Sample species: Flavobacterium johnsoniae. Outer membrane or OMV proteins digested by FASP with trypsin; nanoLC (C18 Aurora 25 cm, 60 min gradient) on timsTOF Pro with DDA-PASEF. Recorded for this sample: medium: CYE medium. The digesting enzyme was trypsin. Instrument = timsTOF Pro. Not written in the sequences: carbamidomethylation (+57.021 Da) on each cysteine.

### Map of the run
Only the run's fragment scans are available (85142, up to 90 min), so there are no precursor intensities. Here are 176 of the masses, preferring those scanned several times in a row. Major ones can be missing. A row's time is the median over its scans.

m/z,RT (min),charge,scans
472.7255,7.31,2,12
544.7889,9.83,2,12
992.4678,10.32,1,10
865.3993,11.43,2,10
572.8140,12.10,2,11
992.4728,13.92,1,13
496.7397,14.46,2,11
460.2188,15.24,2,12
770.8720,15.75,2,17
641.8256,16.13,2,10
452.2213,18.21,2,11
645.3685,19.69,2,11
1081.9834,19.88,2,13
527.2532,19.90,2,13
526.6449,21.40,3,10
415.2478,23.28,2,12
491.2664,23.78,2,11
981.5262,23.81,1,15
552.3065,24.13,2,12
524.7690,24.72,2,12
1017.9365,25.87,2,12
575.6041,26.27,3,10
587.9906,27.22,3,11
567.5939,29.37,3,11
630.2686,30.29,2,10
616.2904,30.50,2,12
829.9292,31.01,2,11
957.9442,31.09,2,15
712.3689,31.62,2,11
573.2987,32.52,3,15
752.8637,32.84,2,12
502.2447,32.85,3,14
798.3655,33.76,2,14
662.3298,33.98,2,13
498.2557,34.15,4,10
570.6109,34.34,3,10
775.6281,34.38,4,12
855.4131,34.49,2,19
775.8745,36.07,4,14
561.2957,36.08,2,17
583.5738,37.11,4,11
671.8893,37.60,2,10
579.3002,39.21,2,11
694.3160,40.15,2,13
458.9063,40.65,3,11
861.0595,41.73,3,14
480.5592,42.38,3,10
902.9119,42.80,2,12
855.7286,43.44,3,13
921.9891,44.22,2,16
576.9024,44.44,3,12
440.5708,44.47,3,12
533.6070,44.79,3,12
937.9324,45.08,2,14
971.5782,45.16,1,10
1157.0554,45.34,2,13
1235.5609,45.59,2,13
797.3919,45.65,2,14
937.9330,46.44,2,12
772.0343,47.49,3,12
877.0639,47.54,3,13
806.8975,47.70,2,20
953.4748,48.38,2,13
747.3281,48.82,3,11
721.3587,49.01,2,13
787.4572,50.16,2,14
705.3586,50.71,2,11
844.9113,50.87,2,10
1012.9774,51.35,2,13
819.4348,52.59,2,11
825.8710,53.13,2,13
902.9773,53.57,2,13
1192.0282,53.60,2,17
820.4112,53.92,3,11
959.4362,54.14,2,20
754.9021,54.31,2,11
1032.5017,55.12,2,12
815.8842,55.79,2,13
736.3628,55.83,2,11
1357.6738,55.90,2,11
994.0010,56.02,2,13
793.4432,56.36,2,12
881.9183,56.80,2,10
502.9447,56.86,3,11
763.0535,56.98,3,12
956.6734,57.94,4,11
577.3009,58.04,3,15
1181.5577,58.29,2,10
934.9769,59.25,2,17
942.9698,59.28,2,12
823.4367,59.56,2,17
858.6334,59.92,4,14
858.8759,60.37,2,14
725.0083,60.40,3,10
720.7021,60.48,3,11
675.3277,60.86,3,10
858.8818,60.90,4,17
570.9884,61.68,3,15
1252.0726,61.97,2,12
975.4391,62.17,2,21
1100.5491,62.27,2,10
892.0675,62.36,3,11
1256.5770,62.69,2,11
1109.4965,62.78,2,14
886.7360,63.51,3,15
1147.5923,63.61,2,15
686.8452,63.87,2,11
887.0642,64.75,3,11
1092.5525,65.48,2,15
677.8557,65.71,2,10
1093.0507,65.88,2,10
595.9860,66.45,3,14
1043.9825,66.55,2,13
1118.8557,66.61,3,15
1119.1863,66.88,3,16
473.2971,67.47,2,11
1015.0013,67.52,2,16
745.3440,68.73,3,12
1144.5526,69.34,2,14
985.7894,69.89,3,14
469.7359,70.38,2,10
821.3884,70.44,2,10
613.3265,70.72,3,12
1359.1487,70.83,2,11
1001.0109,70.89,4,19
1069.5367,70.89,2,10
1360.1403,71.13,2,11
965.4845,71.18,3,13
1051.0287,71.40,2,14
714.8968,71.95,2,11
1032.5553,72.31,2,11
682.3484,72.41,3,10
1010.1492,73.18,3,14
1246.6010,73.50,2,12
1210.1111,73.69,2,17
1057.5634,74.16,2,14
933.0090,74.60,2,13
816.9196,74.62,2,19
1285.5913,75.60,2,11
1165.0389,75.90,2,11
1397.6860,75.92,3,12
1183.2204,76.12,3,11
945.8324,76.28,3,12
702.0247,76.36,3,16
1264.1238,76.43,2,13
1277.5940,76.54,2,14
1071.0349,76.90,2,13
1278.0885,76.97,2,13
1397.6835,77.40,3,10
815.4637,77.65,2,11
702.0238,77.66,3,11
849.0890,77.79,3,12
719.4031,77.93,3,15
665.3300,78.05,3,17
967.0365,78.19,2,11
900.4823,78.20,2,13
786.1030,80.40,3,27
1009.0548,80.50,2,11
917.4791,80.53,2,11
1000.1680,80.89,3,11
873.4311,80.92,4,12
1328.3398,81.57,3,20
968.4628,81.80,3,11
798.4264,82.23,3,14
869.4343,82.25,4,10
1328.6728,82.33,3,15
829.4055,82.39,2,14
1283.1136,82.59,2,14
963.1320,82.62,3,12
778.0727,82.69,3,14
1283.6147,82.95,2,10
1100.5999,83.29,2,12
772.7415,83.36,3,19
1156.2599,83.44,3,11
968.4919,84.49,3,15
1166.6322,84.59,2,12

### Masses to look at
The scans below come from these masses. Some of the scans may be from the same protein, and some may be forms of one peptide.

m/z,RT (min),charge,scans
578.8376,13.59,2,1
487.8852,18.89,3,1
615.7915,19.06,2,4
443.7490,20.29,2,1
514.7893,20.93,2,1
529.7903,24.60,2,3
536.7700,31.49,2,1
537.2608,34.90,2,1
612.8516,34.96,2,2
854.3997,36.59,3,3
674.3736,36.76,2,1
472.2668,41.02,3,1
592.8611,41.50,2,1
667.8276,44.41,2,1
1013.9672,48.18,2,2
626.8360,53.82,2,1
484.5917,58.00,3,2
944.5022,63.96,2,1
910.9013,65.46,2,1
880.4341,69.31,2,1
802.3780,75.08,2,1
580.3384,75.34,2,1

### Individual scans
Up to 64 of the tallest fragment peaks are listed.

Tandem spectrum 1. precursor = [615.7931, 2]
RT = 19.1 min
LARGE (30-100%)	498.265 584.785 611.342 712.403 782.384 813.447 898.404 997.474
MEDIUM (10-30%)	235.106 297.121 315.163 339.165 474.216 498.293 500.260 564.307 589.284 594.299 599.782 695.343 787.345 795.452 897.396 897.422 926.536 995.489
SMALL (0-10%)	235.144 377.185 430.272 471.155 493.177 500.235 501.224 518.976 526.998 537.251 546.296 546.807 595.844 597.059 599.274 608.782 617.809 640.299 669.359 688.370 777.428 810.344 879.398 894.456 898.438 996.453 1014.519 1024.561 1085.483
What it could be:
1. AYVDSTGQYAR (prob. 99%)
Identified fragments: y(5) at 594.30, y(6) at 695.34, y(7) at 782.38, y(8) at 897.40, y(9) at 996.45, b(2) at 235.11, y(6)-H2O(2+) at 339.17, y(8)-H2O at 879.40, y(8) M+1 at 898.40

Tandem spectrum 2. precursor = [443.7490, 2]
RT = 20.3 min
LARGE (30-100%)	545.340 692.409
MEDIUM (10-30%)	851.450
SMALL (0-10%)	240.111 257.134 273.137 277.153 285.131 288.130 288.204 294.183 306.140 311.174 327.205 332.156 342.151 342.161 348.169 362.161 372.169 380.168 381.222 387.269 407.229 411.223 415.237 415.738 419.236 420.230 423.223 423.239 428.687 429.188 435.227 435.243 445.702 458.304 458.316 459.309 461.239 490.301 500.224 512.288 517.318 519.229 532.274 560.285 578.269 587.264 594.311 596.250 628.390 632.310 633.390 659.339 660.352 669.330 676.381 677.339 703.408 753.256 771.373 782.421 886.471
What it could be:
1. GHFSAIVR (prob. 99%)
Identified fragments: y(3) at 387.27, y(4) at 458.30, y(5) at 545.34, y(6) at 692.41, y(7)(2+) at 415.24, b(4) at 429.19, b(5) at 500.22, internal-HFS at 372.17

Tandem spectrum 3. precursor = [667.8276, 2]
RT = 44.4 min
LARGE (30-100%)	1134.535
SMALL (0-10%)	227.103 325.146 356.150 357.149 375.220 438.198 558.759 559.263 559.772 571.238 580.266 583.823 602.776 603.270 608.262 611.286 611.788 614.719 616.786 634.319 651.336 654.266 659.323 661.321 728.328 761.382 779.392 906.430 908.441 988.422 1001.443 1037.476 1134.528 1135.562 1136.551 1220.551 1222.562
What it could be:
1. ISPEEQEFLDK (prob. 99%)
Identified fragments: y(3) at 375.22, y(5) at 651.34, y(6) at 779.39, y(7) at 908.44, y(8) at 1037.48, y(9) at 1134.53, y(10)(2+) at 611.29, y(5)-NH3 at 634.32, y(6)-H2O at 761.38, y(9)-H2O(2+) at 558.76, y(9)-NH3(2+) at 559.26, y(10)-NH3(2+) at 602.78, parent-NH3(2+) at 659.32

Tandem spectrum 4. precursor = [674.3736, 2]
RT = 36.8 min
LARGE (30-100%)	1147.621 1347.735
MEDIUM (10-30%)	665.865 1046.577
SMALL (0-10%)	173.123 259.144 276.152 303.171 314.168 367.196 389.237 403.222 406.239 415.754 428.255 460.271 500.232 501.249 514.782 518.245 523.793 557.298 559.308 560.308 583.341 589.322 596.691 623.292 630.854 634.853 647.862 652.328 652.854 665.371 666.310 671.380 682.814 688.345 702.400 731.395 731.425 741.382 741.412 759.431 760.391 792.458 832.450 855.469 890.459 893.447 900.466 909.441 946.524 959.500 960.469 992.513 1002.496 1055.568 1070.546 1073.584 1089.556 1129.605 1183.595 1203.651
What it could be:
1. SLTTDKIEAIEK (prob. 99%)
Identified fragments: y(2) at 276.15, y(3) at 389.24, y(4) at 460.27, y(5) at 589.32, y(6) at 702.40, y(7)(2+) at 415.75, y(9) at 1046.58, y(9)(2+) at 523.79, y(10) at 1147.62, y(11)(2+) at 630.85, b(4) at 403.22, b(5) at 518.25, b(7) at 759.43, b(9) at 959.50, y(9)-H2O(2+) at 514.78, y(10)-H2O at 1129.61, b(5)-H2O at 500.23, b(7)-H2O at 741.41, b(10)-NH3 at 1055.57, a(7) at 731.43, parent-H2O(2+) at 665.37, parent-NH3(2+) at 665.87, parent at 1347.74

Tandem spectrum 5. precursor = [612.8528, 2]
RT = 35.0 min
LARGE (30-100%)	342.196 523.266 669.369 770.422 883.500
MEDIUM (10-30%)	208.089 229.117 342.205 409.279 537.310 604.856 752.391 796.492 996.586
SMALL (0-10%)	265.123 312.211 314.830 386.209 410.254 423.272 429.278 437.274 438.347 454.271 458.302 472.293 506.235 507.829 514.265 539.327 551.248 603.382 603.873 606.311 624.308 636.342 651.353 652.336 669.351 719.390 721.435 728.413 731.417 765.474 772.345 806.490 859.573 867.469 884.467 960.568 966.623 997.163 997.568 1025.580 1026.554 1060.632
What it could be:
1. EVLITGNLHTK (prob. 90%)
Identified fragments: y(6) at 669.37, y(7) at 770.42, y(8) at 883.50, y(9) at 996.59, b(2) at 229.12, b(3) at 342.21, y(6)-H2O at 651.35, y(6)-NH3 at 652.34, y(7)-H2O at 752.39, y(10)-H2O(2+) at 539.33, b(4)-H2O at 437.27

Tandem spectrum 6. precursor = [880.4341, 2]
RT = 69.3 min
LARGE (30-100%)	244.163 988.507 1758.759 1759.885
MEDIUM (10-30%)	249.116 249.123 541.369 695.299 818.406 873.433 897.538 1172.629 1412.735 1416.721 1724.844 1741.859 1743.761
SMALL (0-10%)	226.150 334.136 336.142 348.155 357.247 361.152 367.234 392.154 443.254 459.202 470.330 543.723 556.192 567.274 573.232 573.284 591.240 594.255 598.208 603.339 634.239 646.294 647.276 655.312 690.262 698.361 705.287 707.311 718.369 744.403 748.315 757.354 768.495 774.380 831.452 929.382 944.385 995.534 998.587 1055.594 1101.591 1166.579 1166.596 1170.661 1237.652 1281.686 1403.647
What it could be:
1. SGFSSGATAYIDTIDVR (prob. 90%)
Identified fragments: y(5) at 603.34, y(6) at 718.37, y(7) at 831.45, y(10) at 1166.60, y(11) at 1237.65, b(7) at 594.26, b(8) at 695.30, b(10) at 929.38, b(4)-H2O at 361.15, b(9)-H2O at 748.32
Likely co-fragmented peptide: EFANENGTELNAILPK (2+), giving y(2) at 244.16, b(3) at 348.16, y(3) at 357.25, y(4) at 470.33, y(5) at 541.37, b(5) at 591.24, y(7) at 768.50, y(8) at 897.54, y(9) at 998.59, y(13) at 1412.74

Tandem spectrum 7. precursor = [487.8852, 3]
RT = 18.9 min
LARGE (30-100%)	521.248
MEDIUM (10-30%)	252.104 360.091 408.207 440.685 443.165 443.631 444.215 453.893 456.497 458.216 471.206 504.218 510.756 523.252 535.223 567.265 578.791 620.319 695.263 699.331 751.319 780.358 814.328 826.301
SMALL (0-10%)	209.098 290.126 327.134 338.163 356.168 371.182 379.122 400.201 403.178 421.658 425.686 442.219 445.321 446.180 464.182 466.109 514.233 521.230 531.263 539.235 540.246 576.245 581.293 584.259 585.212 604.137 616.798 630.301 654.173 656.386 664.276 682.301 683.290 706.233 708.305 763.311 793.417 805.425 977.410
What it could be:
1. FAHNPDCVNTMR (prob. 90%)
Identified fragments: y(4) at 521.25, y(5) at 620.32, y(6) at 780.36, b(3) at 356.17, b(5) at 567.27, b(6) at 682.30, b(8)(2+) at 471.21, y(4)-NH3 at 504.22, y(6)-NH3 at 763.31, b(3)-H2O at 338.16, b(6)-H2O at 664.28

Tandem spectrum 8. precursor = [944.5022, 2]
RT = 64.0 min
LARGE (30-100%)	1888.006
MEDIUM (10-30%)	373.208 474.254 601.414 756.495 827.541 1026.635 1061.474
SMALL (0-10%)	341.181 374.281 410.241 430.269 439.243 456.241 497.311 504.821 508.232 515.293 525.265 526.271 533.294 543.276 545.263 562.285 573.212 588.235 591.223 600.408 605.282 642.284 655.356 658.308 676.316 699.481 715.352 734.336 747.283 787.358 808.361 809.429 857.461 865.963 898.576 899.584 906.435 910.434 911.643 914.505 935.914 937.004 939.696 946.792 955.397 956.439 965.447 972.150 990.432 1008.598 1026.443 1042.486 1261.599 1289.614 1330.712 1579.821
What it could be:
1. GTITTSDGEQAAGVNIILK (prob. 99%)
Identified fragments: y(5) at 600.41, y(6) at 699.48, y(7) at 756.50, y(8) at 827.54, y(9) at 898.58, y(10) at 1026.64, b(4) at 373.21, b(5) at 474.25, b(7) at 676.32, b(10) at 990.43, b(11) at 1061.47, y(13)-H2O(2+) at 655.36, b(5)-H2O at 456.24, b(6)-H2O at 543.28, b(7)-H2O at 658.31, parent at 1888.01

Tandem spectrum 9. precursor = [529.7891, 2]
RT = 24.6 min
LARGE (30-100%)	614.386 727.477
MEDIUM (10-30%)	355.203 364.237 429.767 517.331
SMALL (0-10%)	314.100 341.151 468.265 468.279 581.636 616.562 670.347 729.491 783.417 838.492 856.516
What it could be:
1. SDELPKIEK (prob. 99%)
Identified fragments: y(4) at 517.33, y(5) at 614.39, y(6) at 727.48, y(6)(2+) at 364.24, y(7) at 856.52, b(6) at 670.35, b(7) at 783.42, y(7)-H2O at 838.49, b(3)-H2O at 314.10, internal-ELPK at 468.28

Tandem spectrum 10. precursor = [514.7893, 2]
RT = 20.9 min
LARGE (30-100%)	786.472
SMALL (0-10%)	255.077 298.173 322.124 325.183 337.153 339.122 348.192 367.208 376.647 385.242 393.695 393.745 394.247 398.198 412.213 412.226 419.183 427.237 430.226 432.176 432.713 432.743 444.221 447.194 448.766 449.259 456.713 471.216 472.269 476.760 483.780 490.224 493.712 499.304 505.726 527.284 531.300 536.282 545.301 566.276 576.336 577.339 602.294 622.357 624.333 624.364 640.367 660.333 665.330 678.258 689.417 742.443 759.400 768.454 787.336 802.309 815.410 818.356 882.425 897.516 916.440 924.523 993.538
What it could be:
1. NQPLSQTIK (prob. 85%)
2. something unlisted (prob. 15%)
Identified fragments: y(5) at 576.34, y(6) at 689.42, y(7) at 786.47, y(7)(2+) at 393.75, y(4)-NH3 at 472.27, y(7)-H2O at 768.45, y(8)-NH3 at 897.52, y(8)-H2O(2+) at 448.77, y(8)-NH3(2+) at 449.26, internal-LSQT at 430.23, internal-PLSQT at 527.28, internal-PLSQTI at 640.37

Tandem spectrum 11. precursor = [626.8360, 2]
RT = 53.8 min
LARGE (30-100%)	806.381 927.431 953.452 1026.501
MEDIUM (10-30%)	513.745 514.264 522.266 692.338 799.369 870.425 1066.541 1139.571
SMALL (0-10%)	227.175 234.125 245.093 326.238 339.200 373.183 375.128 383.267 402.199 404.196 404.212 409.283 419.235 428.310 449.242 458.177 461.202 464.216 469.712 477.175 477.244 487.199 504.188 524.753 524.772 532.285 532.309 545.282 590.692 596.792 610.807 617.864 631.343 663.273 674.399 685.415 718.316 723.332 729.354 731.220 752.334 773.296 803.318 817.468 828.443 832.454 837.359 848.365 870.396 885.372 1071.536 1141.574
What it could be:
1. LLVGANYNFNK (prob. 99%)
Identified fragments: y(4) at 522.27, y(6) at 799.37, y(7) at 870.43, y(8) at 927.43, y(8)(2+) at 464.22, y(9) at 1026.50, y(9)(2+) at 513.75, y(10) at 1139.57, b(2) at 227.18, b(3) at 326.24, b(4) at 383.27
Likely co-fragmented peptide: STLFNCLSNAK (2+), giving y(5) at 532.31, y(6) at 692.34, y(7) at 806.38, y(8) at 953.45

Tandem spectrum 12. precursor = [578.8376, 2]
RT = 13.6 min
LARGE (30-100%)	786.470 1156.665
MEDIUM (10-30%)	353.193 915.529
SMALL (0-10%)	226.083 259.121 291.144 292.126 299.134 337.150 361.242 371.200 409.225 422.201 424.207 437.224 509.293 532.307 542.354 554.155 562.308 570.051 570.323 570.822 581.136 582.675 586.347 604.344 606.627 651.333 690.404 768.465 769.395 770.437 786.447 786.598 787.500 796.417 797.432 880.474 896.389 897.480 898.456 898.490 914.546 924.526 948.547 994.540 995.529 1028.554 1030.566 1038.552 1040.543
What it could be:
1. KNQPLSQTIK (prob. 98%)
Identified fragments: y(3) at 361.24, y(7) at 786.47, y(8) at 914.55, y(9) at 1028.55, b(3) at 371.20, b(7) at 796.42, b(8) at 897.48, y(7)-H2O at 768.47, b(3)-H2O at 353.19, b(6)-NH3 at 651.33, parent-NH3(2+) at 570.32, parent at 1156.67

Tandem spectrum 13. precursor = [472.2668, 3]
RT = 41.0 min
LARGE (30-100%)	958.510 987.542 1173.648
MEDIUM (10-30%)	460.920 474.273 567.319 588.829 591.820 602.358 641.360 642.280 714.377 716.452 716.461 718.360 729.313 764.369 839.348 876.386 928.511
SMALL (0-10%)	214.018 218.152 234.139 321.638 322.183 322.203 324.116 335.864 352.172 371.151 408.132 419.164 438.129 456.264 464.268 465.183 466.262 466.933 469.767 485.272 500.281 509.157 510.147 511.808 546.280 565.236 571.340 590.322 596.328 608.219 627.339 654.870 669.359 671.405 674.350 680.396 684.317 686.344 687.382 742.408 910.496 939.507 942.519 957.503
What it could be:
1. QISVIREEIEAK (prob. 75%)
2. something unlisted (prob. 25%)
Identified fragments: y(2) at 218.15, y(6) at 718.36, y(8) at 987.54, y(10) at 1173.65, y(8)-H2O(2+) at 485.27, b(6)-NH3 at 680.40, b(10)-H2O(2+) at 590.32, parent-H2O(3+) at 466.26

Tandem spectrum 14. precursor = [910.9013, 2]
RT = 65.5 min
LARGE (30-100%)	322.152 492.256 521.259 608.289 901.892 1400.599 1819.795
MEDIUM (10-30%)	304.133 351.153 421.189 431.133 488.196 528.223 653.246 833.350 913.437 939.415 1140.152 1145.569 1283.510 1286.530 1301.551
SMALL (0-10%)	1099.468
What it could be:
1. YWAVSDESGNFEFNR (prob. 60%)
2. something unlisted (prob. 40%)
Identified fragments: y(9) at 1099.47, y(11) at 1301.55, y(12) at 1400.60, b(3) at 421.19, y(11)-H2O at 1283.51, b(7)-H2O at 833.35, a(2) at 322.15, parent-H2O(2+) at 901.89

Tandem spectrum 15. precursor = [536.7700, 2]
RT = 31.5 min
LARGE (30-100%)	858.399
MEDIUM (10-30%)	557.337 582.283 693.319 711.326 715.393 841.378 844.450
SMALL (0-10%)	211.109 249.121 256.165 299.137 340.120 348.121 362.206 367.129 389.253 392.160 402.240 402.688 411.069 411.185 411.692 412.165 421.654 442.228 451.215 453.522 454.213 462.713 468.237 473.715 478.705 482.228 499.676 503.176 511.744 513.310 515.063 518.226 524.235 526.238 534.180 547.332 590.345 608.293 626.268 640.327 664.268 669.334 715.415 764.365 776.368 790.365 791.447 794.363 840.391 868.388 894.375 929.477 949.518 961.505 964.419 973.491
What it could be:
1. TIFENGTYK (prob. 99%)
Identified fragments: y(4) at 468.24, y(5) at 582.28, y(6) at 711.33, y(7) at 858.40, b(3) at 362.21, y(4)-NH3 at 451.22, y(6)-H2O at 693.32, y(7)-H2O at 840.39, y(7)-NH3 at 841.38

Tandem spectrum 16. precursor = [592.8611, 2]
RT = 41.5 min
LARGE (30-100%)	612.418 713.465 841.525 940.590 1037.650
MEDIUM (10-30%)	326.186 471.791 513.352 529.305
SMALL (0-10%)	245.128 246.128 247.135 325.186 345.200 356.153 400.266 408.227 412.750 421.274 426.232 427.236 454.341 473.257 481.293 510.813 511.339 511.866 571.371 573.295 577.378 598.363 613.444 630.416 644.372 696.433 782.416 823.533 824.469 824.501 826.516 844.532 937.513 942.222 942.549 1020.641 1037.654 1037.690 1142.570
What it could be:
1. FPVQTVIRPK (prob. 99%)
Identified fragments: y(3) at 400.27, y(4) at 513.35, y(5) at 612.42, y(6) at 713.47, y(7) at 841.53, y(8) at 940.59, y(9) at 1037.65, b(2) at 245.13, b(5) at 573.30, y(6)-NH3 at 696.43, y(7)-NH3 at 824.50, y(7)-NH3(2+) at 412.75, b(3)-H2O at 326.19, internal-PVQ at 325.19, internal-PVQT at 426.23

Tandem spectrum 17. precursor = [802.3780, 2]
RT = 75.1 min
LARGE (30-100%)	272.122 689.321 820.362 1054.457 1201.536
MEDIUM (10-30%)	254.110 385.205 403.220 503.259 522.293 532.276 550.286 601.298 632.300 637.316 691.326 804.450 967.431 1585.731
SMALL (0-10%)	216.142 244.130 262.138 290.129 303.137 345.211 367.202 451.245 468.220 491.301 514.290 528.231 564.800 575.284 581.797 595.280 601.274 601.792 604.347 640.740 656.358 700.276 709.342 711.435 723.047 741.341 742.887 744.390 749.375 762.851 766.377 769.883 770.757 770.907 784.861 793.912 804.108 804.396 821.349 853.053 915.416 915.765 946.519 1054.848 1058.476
What it could be:
1. STTLFSFMGENVDR (prob. 99%)
Identified fragments: y(4) at 503.26, y(5) at 632.30, y(6) at 689.32, y(7) at 820.36, y(8) at 967.43, y(9) at 1054.46, y(10) at 1201.54, y(10)(2+) at 601.27, b(3) at 290.13, b(4) at 403.22, b(5) at 550.29, b(6) at 637.32, b(8) at 915.42, b(3)-H2O at 272.12, b(4)-H2O at 385.21, b(5)-H2O at 532.28, b(7)-H2O at 766.38, a(3) at 262.14, a(5) at 522.29

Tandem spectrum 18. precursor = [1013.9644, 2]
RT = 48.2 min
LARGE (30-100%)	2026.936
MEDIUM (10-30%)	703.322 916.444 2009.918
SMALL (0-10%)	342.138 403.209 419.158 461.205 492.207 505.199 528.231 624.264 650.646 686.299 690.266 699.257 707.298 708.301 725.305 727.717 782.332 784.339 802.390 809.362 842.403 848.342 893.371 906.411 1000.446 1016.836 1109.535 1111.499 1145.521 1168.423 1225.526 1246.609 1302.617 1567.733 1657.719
What it could be:
1. TNSASYTGTEVNVNWNNR (prob. 99%)
Identified fragments: y(3) at 403.21, y(5) at 703.32, y(6) at 802.39, y(7) at 916.44, y(11) at 1302.62, y(16)(2+) at 906.41, b(5) at 461.21, b(6) at 624.26, b(7) at 725.31, b(8) at 782.33, b(11) at 1111.50, b(12) at 1225.53, y(5)-NH3 at 686.30, b(7)-H2O at 707.30

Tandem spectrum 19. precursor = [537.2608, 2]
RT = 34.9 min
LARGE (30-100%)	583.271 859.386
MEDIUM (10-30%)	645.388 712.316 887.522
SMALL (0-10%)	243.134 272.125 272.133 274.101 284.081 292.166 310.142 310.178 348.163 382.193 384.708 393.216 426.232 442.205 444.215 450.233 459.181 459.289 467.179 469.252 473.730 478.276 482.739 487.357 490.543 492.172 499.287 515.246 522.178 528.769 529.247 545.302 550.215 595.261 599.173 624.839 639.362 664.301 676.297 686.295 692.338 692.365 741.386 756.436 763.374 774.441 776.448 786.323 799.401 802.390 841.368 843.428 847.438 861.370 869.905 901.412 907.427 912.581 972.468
Against scan 15, the neutral mass is about 0.98 Da heavier. Shifted by that mass: that scan's y(5) to 583.27, y(6) to 712.32, y(7) to 859.39.
What it could be:
1. TIFEN(deam)GTYK (prob. 98%)
Identified fragments: y(2) at 310.18, y(5) at 583.27, y(6) at 712.32, y(7) at 859.39, y(8) at 972.47, y(2)-H2O at 292.17, y(3)-H2O at 393.22, y(4)-H2O at 450.23, y(7)-H2O at 841.37

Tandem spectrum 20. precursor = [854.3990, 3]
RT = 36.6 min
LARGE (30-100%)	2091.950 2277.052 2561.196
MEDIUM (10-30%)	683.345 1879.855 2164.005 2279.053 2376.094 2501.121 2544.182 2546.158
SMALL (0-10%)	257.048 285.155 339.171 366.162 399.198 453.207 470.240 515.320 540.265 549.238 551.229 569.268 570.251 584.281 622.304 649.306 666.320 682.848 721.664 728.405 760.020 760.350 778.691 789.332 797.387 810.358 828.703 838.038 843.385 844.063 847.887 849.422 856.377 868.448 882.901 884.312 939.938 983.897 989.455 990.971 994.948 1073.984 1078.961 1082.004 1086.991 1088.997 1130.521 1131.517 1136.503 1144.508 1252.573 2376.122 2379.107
What it could be:
1. ANVNANVNAESDSYDRNPDLSAPK (prob. 90%)
Identified fragments: y(5) at 515.32, y(16)(2+) at 882.90, y(17)(2+) at 939.94, y(18)(2+) at 989.46, y(19) at 2091.95, y(20)(2+) at 1082.00, y(21) at 2277.05, y(22) at 2376.09, b(3) at 285.16, b(4) at 399.20, b(5) at 470.24, b(6) at 584.28, b(7) at 683.35, b(8) at 797.39, y(21)-NH3(2+) at 1130.52, b(5)-NH3 at 453.21, b(7)-NH3 at 666.32, parent at 2561.20, internal-YDRN at 549.24

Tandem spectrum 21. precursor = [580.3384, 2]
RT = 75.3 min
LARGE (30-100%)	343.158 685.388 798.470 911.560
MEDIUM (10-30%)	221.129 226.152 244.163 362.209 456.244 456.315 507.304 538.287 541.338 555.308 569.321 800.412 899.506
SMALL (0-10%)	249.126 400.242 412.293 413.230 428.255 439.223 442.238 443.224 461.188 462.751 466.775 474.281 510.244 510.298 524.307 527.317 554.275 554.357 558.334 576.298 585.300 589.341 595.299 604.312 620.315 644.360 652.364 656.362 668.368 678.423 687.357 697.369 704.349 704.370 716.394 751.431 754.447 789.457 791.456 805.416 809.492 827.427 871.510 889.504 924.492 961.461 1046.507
What it could be:
1. TFILNDLVPK (prob. 99%)
Identified fragments: y(2) at 244.16, y(4) at 456.32, y(6) at 685.39, y(7) at 798.47, y(8) at 911.56, b(2) at 249.13, b(3) at 362.21, b(5) at 589.34, b(6) at 704.37, y(6)-NH3 at 668.37, b(7)-NH3 at 800.41, a(2) at 221.13, internal-ILND at 456.24

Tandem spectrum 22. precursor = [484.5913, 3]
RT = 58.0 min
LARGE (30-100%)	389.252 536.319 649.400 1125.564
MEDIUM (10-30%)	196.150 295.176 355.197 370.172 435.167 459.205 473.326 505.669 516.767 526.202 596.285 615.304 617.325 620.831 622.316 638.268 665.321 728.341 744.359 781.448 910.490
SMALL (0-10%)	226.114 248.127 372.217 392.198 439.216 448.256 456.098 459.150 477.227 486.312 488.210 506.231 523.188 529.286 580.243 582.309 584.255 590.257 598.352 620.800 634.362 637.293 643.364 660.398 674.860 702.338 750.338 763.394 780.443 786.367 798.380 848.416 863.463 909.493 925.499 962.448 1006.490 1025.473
What it could be:
1. NVITDEMLFNKK (prob. 99%)
Identified fragments: y(3) at 389.25, y(4) at 536.32, y(5) at 649.40, y(6) at 780.44, y(7) at 909.49, y(9) at 1125.56, y(8)-H2O at 1006.49, internal-MLF at 392.20

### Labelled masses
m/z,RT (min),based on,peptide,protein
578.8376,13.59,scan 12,KNQPLSQTIK,Thioredoxin-like (A0A1M5W811)
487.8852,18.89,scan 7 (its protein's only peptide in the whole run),FAHNPDCVNTMR,Acyltransferase 3 domain-containing protein (A5FK91) (rests on one peptide)
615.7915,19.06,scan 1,AYVDSTGQYAR,Exporter of the RND superfamily-like protein (A5FME4)
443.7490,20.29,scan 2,GHFSAIVR,Tellurite resistance protein TerB (A0A1M5TAX4)
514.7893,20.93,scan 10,NQPLSQTIK,Thioredoxin-like (A0A1M5W811)
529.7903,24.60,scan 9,SDELPKIEK,sulfate adenylyltransferase (A0A1J7BW58)
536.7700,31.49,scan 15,TIFENGTYK,Thioredoxin-like (A0A1M5W811)
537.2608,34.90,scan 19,TIFEN(deam)GTYK,Thioredoxin-like (A0A1M5W811)
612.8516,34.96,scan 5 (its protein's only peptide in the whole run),EVLITGNLHTK,Uncharacterized protein (A0A1M5TGX9) (rests on one peptide)
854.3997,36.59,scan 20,ANVNANVNAESDSYDRNPDLSAPK,Hypothetical lipoprotein (A5FLB3)
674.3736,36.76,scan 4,SLTTDKIEAIEK,sulfate adenylyltransferase (A0A1J7BW58)
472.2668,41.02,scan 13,QISVIREEIEAK (uncertain),"Hypothetical lipoprotein (A5FLB3), if the peptide is right"
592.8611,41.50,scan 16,FPVQTVIRPK,sulfate adenylyltransferase (A0A1J7BW58)
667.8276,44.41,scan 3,ISPEEQEFLDK,Tellurite resistance protein TerB (A0A1M5TAX4)
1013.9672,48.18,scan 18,TNSASYTGTEVNVNWNNR,Surface antigen (D15) (A5FIP1)
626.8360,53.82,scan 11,LLVGANYNFNK,TonB-dependent siderophore receptor (A5FHL1)
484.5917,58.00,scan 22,NVITDEMLFNKK,Protein kinase domain-containing protein (A5FNW3)
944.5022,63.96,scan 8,GTITTSDGEQAAGVNIILK,TonB-dependent siderophore receptor (A5FHL1)
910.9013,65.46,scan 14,YWAVSDESGNFEFNR (uncertain),"TonB-dependent siderophore receptor (A5FHL1), if the peptide is right"
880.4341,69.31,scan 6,SGFSSGATAYIDTIDVR,TonB-dependent siderophore receptor (A5FHL1)
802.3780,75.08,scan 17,STTLFSFMGENVDR,TonB-dependent siderophore receptor (A5FHL1)
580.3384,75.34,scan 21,TFILNDLVPK,Exporter of the RND superfamily-like protein (A5FME4)

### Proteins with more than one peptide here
- Scans 1 and 21: 2 peptides of Exporter of the RND superfamily-like protein (Fjoh_0581, A5FME4). These scans cover residues 189-198 and 555-565 of its 788 residues.
- Scans 2 and 3: 2 peptides of Tellurite resistance protein TerB (SAMN05444388_11152, A0A1M5TAX4). These scans cover residues 17-24 and 32-42 of its 143 residues.
- Scans 4, 9 and 16: 3 peptides of sulfate adenylyltransferase (BKM63_08505, A0A1J7BW58). These scans cover residues 29-40, 223-232 and 306-314 of its 414 residues.
- Scans 6, 8, 11 and 17: 4 peptides of TonB-dependent siderophore receptor (Fjoh_2284, A5FHL1). These scans cover residues 34-52, 385-398 and 446-473 of its 767 residues. Scan 14 may belong here too.
- Scans 10, 12, 15 and 19: 3 peptides of Thioredoxin-like (SAMN05444388_1257, A0A1M5W811). These scans cover residues 55-63 and 82-91 of its 146 residues.